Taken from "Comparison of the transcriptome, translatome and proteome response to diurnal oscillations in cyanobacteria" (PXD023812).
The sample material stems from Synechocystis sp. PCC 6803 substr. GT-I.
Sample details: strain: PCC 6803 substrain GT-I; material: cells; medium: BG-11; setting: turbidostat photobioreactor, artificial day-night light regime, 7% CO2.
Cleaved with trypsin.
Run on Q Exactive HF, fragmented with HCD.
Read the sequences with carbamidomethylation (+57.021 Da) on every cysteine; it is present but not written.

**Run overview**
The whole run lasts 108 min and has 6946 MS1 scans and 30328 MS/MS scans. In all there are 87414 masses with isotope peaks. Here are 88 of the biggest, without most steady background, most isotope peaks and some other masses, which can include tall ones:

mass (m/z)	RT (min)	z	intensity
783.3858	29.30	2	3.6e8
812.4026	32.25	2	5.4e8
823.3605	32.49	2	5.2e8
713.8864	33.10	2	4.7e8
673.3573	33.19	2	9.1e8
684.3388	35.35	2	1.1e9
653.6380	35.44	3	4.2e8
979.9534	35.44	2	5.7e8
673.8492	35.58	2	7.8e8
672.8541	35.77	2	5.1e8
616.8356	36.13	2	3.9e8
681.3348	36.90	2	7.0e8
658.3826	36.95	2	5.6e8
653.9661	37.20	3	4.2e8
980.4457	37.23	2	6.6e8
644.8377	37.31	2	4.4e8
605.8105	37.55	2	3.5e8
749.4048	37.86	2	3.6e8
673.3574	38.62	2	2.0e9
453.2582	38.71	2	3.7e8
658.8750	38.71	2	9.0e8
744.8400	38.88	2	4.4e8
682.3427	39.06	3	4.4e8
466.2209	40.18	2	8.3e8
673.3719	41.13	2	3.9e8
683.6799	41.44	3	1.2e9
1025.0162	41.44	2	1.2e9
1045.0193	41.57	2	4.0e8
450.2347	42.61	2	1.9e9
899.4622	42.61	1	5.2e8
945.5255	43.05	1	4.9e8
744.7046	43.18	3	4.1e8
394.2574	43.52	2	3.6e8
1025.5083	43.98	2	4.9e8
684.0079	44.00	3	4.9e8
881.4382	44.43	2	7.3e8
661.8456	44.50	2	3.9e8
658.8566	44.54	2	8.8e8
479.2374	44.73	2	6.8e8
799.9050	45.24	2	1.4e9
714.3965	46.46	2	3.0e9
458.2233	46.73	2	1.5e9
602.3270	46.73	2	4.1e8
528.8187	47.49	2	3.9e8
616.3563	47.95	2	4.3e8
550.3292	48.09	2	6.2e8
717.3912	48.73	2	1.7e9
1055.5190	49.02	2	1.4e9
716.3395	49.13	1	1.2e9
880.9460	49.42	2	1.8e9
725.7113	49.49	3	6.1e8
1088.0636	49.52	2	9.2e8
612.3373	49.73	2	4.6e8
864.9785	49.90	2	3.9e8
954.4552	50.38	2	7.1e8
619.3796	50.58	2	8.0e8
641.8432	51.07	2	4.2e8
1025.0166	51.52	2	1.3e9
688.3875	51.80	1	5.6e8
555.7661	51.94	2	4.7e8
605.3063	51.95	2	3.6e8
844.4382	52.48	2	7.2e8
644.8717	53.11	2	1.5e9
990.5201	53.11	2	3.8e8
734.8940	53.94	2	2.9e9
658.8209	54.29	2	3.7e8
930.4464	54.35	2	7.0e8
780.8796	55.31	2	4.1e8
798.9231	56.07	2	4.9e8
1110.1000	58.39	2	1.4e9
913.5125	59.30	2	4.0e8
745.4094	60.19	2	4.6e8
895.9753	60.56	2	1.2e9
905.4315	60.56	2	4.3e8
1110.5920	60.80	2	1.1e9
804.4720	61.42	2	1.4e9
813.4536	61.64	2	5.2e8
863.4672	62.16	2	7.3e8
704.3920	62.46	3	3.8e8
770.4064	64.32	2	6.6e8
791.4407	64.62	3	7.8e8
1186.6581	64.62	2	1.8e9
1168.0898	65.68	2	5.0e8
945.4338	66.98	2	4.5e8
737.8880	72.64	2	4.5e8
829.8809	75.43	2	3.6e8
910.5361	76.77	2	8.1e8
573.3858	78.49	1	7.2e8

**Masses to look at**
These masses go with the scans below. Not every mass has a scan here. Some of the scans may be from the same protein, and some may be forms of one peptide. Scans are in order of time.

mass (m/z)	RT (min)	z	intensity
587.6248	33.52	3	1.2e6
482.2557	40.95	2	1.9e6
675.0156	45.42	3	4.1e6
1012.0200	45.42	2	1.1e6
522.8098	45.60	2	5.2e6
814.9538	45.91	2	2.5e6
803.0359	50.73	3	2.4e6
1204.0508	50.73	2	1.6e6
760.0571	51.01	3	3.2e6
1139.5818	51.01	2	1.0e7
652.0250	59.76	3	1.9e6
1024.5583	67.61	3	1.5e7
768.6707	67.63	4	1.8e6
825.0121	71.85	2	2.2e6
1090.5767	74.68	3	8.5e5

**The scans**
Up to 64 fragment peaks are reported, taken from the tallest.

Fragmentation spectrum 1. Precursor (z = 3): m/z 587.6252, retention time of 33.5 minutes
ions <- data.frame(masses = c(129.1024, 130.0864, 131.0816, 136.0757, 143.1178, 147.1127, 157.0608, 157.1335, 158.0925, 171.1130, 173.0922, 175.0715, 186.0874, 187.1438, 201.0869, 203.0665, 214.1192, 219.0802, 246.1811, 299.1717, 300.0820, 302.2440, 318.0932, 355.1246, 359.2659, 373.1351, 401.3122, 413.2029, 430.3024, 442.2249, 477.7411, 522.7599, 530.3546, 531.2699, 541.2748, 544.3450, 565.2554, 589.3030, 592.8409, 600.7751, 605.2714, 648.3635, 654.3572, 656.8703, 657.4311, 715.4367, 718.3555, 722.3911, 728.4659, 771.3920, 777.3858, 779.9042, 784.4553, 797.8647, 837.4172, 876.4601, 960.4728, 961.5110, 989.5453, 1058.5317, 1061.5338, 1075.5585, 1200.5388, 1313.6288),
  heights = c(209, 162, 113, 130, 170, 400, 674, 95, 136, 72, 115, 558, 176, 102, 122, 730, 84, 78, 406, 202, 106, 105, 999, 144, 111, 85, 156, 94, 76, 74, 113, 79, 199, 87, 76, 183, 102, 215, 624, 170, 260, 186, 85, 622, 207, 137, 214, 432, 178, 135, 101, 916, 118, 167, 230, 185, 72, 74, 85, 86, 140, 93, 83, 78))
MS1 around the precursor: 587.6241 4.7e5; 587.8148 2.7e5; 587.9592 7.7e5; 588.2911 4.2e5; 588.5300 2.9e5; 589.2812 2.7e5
Interpreted peaks: [(147.1127, "y1+"), (246.1811, "y2+"), (359.2659, "y3+"), (430.3024, "y4+"), (544.3450, "y5+"), (657.4311, "y6+"), (728.4659, "y7+"), (592.8409, "y11++"), (656.8703, "y12++"), (722.3911, "y13++"), (779.9042, "y14++"), (837.4172, "y15++"), (203.0665, "b2+"), (318.0932, "b3+"), (129.1024, "y1-H2O+"), (130.0864, "y1-NH3+"), (648.3635, "y12-NH3++"), (771.3920, "y14-NH3++"), (300.0820, "b3-H2O+"), (175.0715, "a2+"), (158.0925, "internal-QG-CO"), (173.0922, "internal-EA-CO"), (186.0874, "internal-QG"), (201.0869, "internal-EA"), (299.1717, "internal-ALN")]
Proposed peptides:
* SDDMQGRNEALNAIVK, probability 0.99
Source protein: DNA-directed RNA polymerase subunit beta (rpoB, P77965)

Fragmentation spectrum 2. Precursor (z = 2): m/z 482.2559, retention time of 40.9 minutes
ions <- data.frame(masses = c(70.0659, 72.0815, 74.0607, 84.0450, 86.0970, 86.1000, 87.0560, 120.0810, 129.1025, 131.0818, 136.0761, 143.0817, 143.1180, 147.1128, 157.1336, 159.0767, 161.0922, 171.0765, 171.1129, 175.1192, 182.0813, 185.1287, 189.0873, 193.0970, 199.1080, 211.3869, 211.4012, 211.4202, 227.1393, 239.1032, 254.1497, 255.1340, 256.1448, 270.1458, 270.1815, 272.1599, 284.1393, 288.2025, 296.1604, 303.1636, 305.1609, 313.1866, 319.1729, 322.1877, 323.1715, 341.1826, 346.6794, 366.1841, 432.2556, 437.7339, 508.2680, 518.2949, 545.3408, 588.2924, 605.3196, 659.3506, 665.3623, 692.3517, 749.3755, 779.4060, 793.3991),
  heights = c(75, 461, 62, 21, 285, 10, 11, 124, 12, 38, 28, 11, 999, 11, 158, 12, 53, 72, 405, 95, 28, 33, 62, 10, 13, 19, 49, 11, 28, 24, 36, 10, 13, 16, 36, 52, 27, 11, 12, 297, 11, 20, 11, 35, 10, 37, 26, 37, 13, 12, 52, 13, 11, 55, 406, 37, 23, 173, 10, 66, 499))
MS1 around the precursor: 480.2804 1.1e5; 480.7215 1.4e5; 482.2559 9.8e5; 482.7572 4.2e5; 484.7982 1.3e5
Interpreted peaks: [(175.1192, "y1+"), (322.1877, "y2+"), (508.2680, "y3+"), (605.3196, "y4+"), (303.1636, "y4++"), (692.3517, "y5+"), (346.6794, "y5++"), (793.3991, "y6+"), (171.1129, "b2+"), (272.1599, "b3+"), (305.1609, "y2-NH3+"), (588.2924, "y4-NH3+"), (437.7339, "y7-H2O++"), (254.1497, "b3-H2O+"), (341.1826, "b4-H2O+"), (143.1180, "a2+"), (161.0922, "internal-TS-CO"), (171.0765, "internal-TS-H2O"), (189.0873, "internal-TS"), (256.1448, "internal-PW-CO"), (284.1393, "internal-PW"), (70.0659, "Imm-P"), (72.0815, "Imm-V"), (74.0607, "Imm-T"), (120.0810, "Imm-F")]
Proposed peptides:
* AVTSPWFR, probability 0.99
Source protein: Bifunctional NAD(P)H-hydrate repair enzyme Nnr (nnr, P74217)

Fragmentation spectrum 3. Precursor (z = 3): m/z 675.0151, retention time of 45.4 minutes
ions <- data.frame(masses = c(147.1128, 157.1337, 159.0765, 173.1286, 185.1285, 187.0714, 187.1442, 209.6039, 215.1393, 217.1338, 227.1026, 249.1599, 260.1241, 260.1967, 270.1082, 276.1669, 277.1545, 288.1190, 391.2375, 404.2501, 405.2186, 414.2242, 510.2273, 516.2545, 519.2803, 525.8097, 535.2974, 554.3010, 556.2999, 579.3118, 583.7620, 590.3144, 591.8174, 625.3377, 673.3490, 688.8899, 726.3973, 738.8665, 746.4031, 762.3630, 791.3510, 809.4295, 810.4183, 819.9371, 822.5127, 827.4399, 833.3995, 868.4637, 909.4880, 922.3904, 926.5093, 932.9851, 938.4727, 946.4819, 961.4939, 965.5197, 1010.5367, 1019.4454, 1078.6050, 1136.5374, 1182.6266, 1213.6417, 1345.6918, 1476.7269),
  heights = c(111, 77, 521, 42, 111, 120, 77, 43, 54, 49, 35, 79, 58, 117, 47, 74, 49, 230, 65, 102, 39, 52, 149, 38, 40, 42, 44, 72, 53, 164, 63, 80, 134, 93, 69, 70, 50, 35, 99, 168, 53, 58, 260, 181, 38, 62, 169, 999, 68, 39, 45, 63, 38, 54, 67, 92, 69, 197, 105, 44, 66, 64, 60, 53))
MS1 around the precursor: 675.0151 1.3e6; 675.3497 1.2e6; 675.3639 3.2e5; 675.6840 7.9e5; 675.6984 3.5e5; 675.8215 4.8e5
Interpreted peaks: [(147.1128, "y1+"), (260.1967, "y2+"), (391.2375, "y3+"), (554.3010, "y4+"), (625.3377, "y5+"), (810.4183, "y7+"), (909.4880, "y8+"), (1010.5367, "y9+"), (688.8899, "y12++"), (746.4031, "y13++"), (819.9371, "y14++"), (868.4637, "y15++"), (579.3118, "y15+++"), (932.9851, "y16++"), (961.4939, "y17++"), (159.0765, "b2+"), (288.1190, "b3+"), (270.1082, "b3-H2O+"), (260.1241, "a3+"), (187.0714, "internal-GE"), (187.1442, "internal-IT-CO"), (215.1393, "internal-IT"), (227.1026, "internal-EP"), (516.2545, "internal-PFDR"), (726.3973, "internal-PFDRPI")]
Proposed peptides:
* TGEPFDRPITVGQAYMLK, probability 0.99
Source protein: DNA-directed RNA polymerase subunit beta (rpoB, P77965)

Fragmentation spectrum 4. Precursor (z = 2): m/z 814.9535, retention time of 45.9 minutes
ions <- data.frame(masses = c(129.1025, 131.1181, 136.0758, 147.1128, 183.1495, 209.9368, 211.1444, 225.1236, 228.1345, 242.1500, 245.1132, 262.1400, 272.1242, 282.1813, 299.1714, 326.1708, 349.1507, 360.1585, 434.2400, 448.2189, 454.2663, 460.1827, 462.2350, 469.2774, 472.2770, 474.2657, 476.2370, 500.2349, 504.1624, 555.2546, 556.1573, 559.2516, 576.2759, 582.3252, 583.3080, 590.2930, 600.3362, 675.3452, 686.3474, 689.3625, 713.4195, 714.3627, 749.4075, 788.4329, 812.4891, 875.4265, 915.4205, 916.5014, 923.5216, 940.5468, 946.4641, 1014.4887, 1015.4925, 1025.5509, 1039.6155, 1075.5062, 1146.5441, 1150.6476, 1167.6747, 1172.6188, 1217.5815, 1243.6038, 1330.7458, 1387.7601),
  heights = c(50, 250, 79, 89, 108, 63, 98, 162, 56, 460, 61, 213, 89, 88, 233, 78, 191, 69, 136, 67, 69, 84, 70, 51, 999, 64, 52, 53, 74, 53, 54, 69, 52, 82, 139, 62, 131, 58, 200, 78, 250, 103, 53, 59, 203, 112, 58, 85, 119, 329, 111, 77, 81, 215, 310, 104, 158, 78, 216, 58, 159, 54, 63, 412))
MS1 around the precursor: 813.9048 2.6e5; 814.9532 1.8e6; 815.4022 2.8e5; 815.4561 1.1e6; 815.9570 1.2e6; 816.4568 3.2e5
Interpreted peaks: [(147.1128, "y1+"), (262.1400, "y2+"), (472.2770, "y4+"), (600.3362, "y5+"), (713.4195, "y6+"), (812.4891, "y7+"), (940.5468, "y8+"), (1039.6155, "y9+"), (1167.6747, "y10+"), (1330.7458, "y11+"), (1387.7601, "y12+"), (242.1500, "b2+"), (299.1714, "b3+"), (462.2350, "b4+"), (590.2930, "b5+"), (689.3625, "b6+"), (129.1025, "y1-H2O+"), (245.1132, "y2-NH3+"), (454.2663, "y4-H2O+"), (582.3252, "y5-H2O+"), (583.3080, "y5-NH3+"), (923.5216, "y8-NH3+"), (1150.6476, "y10-NH3+"), (749.4075, "y13-H2O++"), (225.1236, "b2-NH3+"), (434.2400, "a4+"), (183.1495, "internal-PL-CO"), (211.1444, "internal-PL"), (228.1345, "internal-QV"), (326.1708, "internal-PLD"), (349.1507, "internal-QGY"), (448.2189, "internal-GYQV"), (469.2774, "internal-QVLQ"), (136.0758, "Imm-Y")]
Proposed peptides:
* LQGYQVQVLQPLDK, probability 0.99
Source protein: Bifunctional NAD(P)H-hydrate repair enzyme Nnr (nnr, P74217)

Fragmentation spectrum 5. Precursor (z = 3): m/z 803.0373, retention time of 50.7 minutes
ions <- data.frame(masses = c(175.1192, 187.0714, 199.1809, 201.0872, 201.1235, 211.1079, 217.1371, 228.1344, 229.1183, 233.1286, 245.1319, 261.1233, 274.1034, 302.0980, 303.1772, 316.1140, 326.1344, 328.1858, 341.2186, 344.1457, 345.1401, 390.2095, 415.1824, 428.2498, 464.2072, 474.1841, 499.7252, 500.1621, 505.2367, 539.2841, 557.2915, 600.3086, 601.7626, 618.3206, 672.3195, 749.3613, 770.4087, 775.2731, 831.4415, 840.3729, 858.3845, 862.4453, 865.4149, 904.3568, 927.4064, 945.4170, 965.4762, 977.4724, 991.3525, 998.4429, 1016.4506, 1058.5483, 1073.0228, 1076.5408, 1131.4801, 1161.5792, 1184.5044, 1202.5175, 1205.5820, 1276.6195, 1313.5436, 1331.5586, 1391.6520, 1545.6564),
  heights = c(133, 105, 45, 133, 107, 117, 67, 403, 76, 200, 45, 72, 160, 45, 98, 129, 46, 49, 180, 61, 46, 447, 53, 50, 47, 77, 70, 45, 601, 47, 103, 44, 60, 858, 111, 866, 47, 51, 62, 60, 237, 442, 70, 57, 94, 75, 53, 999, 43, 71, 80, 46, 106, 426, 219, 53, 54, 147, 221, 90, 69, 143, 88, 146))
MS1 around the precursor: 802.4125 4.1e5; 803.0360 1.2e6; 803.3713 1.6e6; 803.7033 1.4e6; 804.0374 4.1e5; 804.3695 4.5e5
Interpreted peaks: [(175.1192, "y1+"), (303.1772, "y2+"), (390.2095, "y3+"), (505.2367, "y4+"), (618.3206, "y5+"), (749.3613, "y6+"), (862.4453, "y7+"), (977.4724, "y8+"), (1076.5408, "y9+"), (1205.5820, "y10+"), (1276.6195, "y11+"), (1391.6520, "y12+"), (228.1344, "b2+"), (341.2186, "b3+"), (428.2498, "b4+"), (557.2915, "b5+"), (672.3195, "b6+"), (858.3845, "b8+"), (945.4170, "b9+"), (1016.4506, "b10+"), (1131.4801, "b11+"), (1202.5175, "b12+"), (1331.5586, "b13+"), (1545.6564, "b15+"), (600.3086, "y5-H2O+"), (211.1079, "b2-NH3+"), (539.2841, "b5-H2O+"), (840.3729, "b8-H2O+"), (927.4064, "b9-H2O+"), (998.4429, "b10-H2O+"), (1184.5044, "b12-H2O+"), (1313.5436, "b13-H2O+"), (187.0714, "internal-GE"), (201.0872, "internal-AE"), (201.1235, "internal-LS"), (217.1371, "internal-LM-CO"), (229.1183, "internal-EV"), (245.1319, "internal-LM"), (274.1034, "internal-GES"), (302.0980, "internal-EDG"), (316.1140, "internal-DAE"), (326.1344, "internal-EVD-H2O"), (328.1858, "internal-VDL"), (344.1457, "internal-EVD"), (345.1401, "internal-GESA"), (415.1824, "internal-DAEV")]
Proposed peptides:
* VQLSEDGESADAEVDLMIDSQR, probability 0.99
Source protein: DNA-directed RNA polymerase subunit beta (rpoB, P77965)

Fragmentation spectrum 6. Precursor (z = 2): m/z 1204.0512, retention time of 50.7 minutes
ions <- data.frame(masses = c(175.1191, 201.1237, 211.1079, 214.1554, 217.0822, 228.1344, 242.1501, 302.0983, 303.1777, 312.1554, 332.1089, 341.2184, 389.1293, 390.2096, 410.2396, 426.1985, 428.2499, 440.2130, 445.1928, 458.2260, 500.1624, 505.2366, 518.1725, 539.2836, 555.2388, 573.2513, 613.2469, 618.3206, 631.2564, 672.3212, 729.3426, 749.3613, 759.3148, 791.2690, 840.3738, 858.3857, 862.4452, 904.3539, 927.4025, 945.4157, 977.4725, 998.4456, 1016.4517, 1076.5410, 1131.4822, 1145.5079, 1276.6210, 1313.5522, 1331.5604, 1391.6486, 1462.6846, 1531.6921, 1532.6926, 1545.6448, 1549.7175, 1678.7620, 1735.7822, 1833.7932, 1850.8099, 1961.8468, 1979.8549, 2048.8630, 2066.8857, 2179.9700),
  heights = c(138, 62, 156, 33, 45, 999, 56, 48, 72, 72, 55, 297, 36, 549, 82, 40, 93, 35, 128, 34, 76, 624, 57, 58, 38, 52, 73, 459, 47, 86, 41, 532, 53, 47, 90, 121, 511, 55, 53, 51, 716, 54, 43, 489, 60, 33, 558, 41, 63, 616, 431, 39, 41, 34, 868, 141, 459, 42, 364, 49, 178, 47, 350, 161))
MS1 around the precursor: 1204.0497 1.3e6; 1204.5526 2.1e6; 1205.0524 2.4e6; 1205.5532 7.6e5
Same neutral mass as scan 5, at another charge and at about the same time. Shared peaks include that scan's y4+, y5+, y6+, y7+, y8+, y9+, y11+ and y12+.
Interpreted peaks: [(175.1191, "y1+"), (303.1777, "y2+"), (390.2096, "y3+"), (505.2366, "y4+"), (618.3206, "y5+"), (749.3613, "y6+"), (862.4452, "y7+"), (977.4725, "y8+"), (1076.5410, "y9+"), (1276.6210, "y11+"), (1391.6486, "y12+"), (1462.6846, "y13+"), (1549.7175, "y14+"), (1678.7620, "y15+"), (1735.7822, "y16+"), (1850.8099, "y17+"), (1979.8549, "y18+"), (2066.8857, "y19+"), (2179.9700, "y20+"), (228.1344, "b2+"), (341.2184, "b3+"), (428.2499, "b4+"), (672.3212, "b6+"), (729.3426, "b7+"), (858.3857, "b8+"), (945.4157, "b9+"), (1016.4517, "b10+"), (1131.4822, "b11+"), (1331.5604, "b13+"), (1545.6448, "b15+"), (1532.6926, "y14-NH3+"), (1833.7932, "y17-NH3+"), (1961.8468, "y18-H2O+"), (2048.8630, "y19-H2O+"), (1145.5079, "y21-H2O++"), (211.1079, "b2-NH3+"), (410.2396, "b4-H2O+"), (539.2836, "b5-H2O+"), (840.3738, "b8-H2O+"), (927.4025, "b9-H2O+"), (998.4456, "b10-H2O+"), (1313.5522, "b13-H2O+"), (201.1237, "internal-LS"), (214.1554, "internal-QL-CO"), (217.0822, "internal-SE"), (242.1501, "internal-QL"), (302.0983, "internal-EDG"), (332.1089, "internal-SED"), (389.1293, "internal-SEDG"), (445.1928, "internal-LSED"), (458.2260, "internal-QLSE")]
Proposed peptides:
* VQLSEDGESADAEVDLMIDSQR, probability 0.99
Source protein: DNA-directed RNA polymerase subunit beta (rpoB, P77965)

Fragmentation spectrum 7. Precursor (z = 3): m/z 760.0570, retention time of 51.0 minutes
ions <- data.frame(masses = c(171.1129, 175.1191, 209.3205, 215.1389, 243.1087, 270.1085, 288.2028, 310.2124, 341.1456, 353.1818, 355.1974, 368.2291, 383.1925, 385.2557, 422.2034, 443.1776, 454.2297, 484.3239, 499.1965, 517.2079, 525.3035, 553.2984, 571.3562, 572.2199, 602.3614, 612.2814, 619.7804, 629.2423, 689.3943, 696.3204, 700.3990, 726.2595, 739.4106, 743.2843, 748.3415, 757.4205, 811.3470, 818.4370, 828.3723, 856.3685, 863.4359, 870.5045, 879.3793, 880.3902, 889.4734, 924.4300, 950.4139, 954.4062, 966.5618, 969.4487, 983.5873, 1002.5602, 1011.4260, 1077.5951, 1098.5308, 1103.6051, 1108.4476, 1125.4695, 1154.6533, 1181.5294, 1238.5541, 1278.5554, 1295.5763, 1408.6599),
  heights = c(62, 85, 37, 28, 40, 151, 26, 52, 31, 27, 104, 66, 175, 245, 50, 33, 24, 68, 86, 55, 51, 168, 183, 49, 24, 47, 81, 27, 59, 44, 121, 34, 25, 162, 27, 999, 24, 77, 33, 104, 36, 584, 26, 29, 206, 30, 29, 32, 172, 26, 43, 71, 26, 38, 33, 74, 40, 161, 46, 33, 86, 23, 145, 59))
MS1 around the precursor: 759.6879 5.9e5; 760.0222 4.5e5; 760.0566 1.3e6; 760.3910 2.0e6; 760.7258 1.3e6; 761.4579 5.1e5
Interpreted peaks: [(175.1191, "y1+"), (288.2028, "y2+"), (385.2557, "y3+"), (484.3239, "y4+"), (571.3562, "y5+"), (700.3990, "y6+"), (757.4205, "y7+"), (870.5045, "y8+"), (983.5873, "y9+"), (1154.6533, "y11+"), (863.4359, "y16++"), (171.1129, "b2+"), (553.2984, "b6+"), (1181.5294, "b12+"), (1295.5763, "b13+"), (1408.6599, "b14+"), (368.2291, "y3-NH3+"), (739.4106, "y7-H2O+"), (966.5618, "y9-NH3+"), (422.2034, "b5-H2O+"), (1278.5554, "b13-NH3+"), (525.3035, "a6+"), (270.1085, "internal-PGD"), (310.2124, "internal-VPI"), (341.1456, "internal-APGD"), (383.1925, "internal-PGDI"), (443.1776, "internal-PTDE"), (572.2199, "internal-PTDEE"), (629.2423, "internal-PTDEEG")]
Proposed peptides:
* VAPGDIPTDEEGNIIGESVPIR, probability 0.99
Source protein: DNA-directed RNA polymerase subunit beta (rpoB, P77965)

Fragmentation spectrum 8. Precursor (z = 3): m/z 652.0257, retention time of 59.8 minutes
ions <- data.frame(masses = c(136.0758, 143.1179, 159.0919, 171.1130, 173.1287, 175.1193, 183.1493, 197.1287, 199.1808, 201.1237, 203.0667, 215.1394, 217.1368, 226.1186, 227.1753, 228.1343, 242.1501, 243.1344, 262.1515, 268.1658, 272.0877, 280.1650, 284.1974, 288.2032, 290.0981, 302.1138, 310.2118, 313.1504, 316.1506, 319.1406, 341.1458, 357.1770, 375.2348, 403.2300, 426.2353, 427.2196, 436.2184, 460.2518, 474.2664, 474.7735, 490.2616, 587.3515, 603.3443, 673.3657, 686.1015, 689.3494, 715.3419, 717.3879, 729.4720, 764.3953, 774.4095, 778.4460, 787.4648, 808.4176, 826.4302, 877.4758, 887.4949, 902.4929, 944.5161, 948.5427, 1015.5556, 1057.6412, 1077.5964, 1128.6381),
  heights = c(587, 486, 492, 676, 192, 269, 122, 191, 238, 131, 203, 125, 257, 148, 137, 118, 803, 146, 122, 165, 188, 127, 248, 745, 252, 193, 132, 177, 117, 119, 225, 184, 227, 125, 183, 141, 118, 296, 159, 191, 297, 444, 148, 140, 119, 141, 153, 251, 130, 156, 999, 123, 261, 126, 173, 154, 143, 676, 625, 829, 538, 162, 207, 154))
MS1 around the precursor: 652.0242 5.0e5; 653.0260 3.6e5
Interpreted peaks: [(175.1193, "y1+"), (262.1515, "y2+"), (375.2348, "y3+"), (490.2616, "y4+"), (603.3443, "y5+"), (717.3879, "y6+"), (774.4095, "y7+"), (887.4949, "y8+"), (944.5161, "y9+"), (1015.5556, "y10+"), (1128.6381, "y11+"), (171.1130, "b2+"), (284.1974, "b3+"), (826.4302, "b9+"), (808.4176, "b9-H2O+"), (143.1179, "a2+"), (228.1343, "internal-GLG"), (242.1501, "internal-GAI"), (313.1504, "internal-PSGA"), (316.1506, "internal-DLS"), (426.2353, "internal-PSGAI")]
Proposed peptides:
* GLLETPSGAIAGLGNLDLSR, probability 0.99
Source protein: Bifunctional NAD(P)H-hydrate repair enzyme Nnr (nnr, P74217)

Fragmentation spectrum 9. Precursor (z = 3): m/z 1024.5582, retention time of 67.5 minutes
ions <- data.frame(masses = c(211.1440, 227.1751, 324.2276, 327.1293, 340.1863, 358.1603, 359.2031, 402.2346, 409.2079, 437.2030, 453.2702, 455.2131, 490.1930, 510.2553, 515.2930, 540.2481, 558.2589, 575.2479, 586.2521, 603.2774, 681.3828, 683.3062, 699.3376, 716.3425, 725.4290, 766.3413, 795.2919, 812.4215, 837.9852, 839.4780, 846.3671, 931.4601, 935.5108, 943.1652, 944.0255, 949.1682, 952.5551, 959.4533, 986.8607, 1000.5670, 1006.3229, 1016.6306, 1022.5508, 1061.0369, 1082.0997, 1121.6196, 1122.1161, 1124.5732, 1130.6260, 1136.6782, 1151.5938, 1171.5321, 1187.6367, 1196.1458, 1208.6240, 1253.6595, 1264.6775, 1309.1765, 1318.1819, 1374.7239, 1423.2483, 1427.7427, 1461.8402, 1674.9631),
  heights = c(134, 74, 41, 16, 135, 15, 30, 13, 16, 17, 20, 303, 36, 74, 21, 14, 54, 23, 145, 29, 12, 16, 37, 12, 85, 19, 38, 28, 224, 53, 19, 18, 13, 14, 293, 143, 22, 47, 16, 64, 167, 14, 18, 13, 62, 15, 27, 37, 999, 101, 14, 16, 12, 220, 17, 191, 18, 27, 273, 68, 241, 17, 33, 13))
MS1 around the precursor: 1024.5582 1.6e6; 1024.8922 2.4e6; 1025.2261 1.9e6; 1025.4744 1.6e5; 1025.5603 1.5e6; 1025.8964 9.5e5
Interpreted peaks: [(359.2031, "y3+"), (515.2930, "y5+"), (725.4290, "y7+"), (839.4780, "y8+"), (952.5551, "y9+"), (1136.6782, "y11+"), (1461.8402, "y14+"), (1674.9631, "y16+"), (837.9852, "y16++"), (944.0255, "y18++"), (1000.5670, "y19++"), (1082.0997, "y20++"), (1130.6260, "y21++"), (1196.1458, "y22++"), (1253.6595, "y23++"), (1318.1819, "y24++"), (1374.7239, "y25++"), (1423.2483, "y26++"), (949.1682, "y26+++"), (986.8607, "y27+++"), (227.1751, "b2+"), (324.2276, "b3+"), (681.3828, "b6+"), (812.4215, "b7+"), (935.5108, "y18-NH3++"), (1121.6196, "y21-H2O++"), (1122.1161, "y21-NH3++"), (1187.6367, "y22-NH3++"), (1309.1765, "y24-H2O++"), (211.1440, "internal-LP"), (340.1863, "internal-PIE"), (358.1603, "internal-IED"), (453.2702, "internal-LPIE"), (455.2131, "internal-PIED"), (586.2521, "internal-PIEDM"), (683.3062, "internal-PIEDMP")]
Proposed peptides:
* ILPIEDMPYLPDGRPIDIALNPLGVPSR, probability 0.99
Source protein: DNA-directed RNA polymerase subunit beta (rpoB, P77965)

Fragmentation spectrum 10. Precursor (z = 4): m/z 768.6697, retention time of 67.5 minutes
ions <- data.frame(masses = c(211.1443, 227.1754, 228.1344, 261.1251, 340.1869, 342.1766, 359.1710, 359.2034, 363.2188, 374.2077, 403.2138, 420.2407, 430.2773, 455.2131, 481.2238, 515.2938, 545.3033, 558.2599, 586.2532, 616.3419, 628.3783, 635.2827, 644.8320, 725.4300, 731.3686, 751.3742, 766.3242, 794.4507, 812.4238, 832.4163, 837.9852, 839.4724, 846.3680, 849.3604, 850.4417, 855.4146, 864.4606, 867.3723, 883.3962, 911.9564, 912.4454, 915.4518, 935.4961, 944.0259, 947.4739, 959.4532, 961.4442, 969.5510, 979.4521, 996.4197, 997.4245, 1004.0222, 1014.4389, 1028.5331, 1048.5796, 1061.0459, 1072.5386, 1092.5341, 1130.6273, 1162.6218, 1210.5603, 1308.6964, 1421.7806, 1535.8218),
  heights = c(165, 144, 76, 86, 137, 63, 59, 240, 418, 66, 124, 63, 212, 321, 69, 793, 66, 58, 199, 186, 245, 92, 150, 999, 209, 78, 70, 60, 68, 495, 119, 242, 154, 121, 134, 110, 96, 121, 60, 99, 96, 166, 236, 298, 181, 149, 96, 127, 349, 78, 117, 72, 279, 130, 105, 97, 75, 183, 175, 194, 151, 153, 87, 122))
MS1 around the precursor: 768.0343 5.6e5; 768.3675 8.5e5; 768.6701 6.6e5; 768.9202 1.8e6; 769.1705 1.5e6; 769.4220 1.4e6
The same neutral mass as scan 9, at another charge and at about the same time. Recurring here: that scan's b7+, y3+, y5+, y7+, y8+, y16++, y18++ and y21++.
Interpreted peaks: [(359.2034, "y3+"), (515.2938, "y5+"), (628.3783, "y6+"), (725.4300, "y7+"), (363.2188, "y7++"), (839.4724, "y8+"), (420.2407, "y8++"), (837.9852, "y16++"), (944.0259, "y18++"), (1130.6273, "y21++"), (227.1754, "b2+"), (812.4238, "b7+"), (1072.5386, "b9+"), (342.1766, "y3-NH3+"), (340.1869, "internal-PIE"), (374.2077, "internal-PYL"), (455.2131, "internal-PIED"), (586.2532, "internal-PIEDM")]
Proposed peptides:
* ILPIEDMPYLPDGRPIDIALNPLGVPSR, probability 0.90
Source protein: DNA-directed RNA polymerase subunit beta (rpoB, P77965)

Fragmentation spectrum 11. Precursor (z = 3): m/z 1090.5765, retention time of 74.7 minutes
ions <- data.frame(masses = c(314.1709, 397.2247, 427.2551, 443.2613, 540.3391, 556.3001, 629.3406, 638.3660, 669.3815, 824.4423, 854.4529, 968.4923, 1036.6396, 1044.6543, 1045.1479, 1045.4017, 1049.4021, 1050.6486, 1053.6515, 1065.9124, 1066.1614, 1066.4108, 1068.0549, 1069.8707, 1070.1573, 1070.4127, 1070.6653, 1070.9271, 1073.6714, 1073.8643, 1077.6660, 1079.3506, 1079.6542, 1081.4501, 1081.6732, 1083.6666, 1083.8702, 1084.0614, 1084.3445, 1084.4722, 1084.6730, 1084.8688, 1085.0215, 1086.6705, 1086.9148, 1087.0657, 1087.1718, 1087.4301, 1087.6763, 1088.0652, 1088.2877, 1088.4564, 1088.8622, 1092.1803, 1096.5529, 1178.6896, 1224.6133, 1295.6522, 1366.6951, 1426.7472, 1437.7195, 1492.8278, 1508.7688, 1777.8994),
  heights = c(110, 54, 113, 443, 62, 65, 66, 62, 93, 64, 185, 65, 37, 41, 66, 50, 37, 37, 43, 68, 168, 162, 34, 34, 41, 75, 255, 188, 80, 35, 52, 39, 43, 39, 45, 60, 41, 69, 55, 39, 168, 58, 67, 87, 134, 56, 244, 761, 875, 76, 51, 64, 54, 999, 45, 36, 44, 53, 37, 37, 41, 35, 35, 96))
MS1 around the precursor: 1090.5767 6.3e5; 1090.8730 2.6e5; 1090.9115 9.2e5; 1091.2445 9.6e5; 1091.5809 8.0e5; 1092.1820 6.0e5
Interpreted peaks: [(443.2613, "y4+"), (629.3406, "y5+"), (854.4529, "y7+"), (968.4923, "y8+"), (1096.5529, "y9+"), (1224.6133, "y10+"), (1295.6522, "y11+"), (1366.6951, "y12+"), (1437.7195, "y13+"), (1508.7688, "y14+"), (1777.8994, "y17+"), (314.1709, "b3+"), (427.2551, "b4+"), (540.3391, "b5+"), (669.3815, "b6+"), (1178.6896, "b10+"), (1492.8278, "b12+"), (397.2247, "internal-PWL"), (638.3660, "internal-PWLLQ"), (824.4423, "internal-PWLLQW")]
Proposed peptides:
* ALEILEPWLLQWPTAAAAAQQNPQWPAQK, probability 0.99
Source protein: Sll0072 protein (sll0072, Q55133)

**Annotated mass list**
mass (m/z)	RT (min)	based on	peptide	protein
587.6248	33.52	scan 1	SDDMQGRNEALNAIVK	rpoB
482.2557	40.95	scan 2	AVTSPWFR	nnr
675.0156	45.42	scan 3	TGEPFDRPITVGQAYMLK	rpoB
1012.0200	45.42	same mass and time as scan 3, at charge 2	TGEPFDRPITVGQAYMLK	rpoB
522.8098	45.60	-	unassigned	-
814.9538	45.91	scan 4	LQGYQVQVLQPLDK	nnr
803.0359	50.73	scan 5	VQLSEDGESADAEVDLMIDSQR	rpoB
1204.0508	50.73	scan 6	VQLSEDGESADAEVDLMIDSQR	rpoB
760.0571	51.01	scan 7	VAPGDIPTDEEGNIIGESVPIR	rpoB
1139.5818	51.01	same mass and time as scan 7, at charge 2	VAPGDIPTDEEGNIIGESVPIR	rpoB
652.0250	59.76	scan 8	GLLETPSGAIAGLGNLDLSR	nnr
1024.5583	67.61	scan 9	ILPIEDMPYLPDGRPIDIALNPLGVPSR	rpoB
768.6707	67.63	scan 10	ILPIEDMPYLPDGRPIDIALNPLGVPSR	rpoB
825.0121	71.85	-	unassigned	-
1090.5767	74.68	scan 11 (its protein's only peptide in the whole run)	ALEILEPWLLQWPTAAAAAQQNPQWPAQK	Sll0072 protein (Q55133) (rests on one peptide)

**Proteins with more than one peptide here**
- Scans 1, 3, 5, 6, 7, 9 and 10: 5 peptides of DNA-directed RNA polymerase subunit beta (rpoB, P77965). These scans cover residues 472-493, 835-862, 934-951, 1012-1027 and 1059-1080 of its 1102 residues.
- Scans 2, 4 and 8: 3 peptides of Bifunctional NAD(P)H-hydrate repair enzyme Nnr (nnr, P74217). These scans cover residues 2-9, 80-93 and 305-324 of its 524 residues.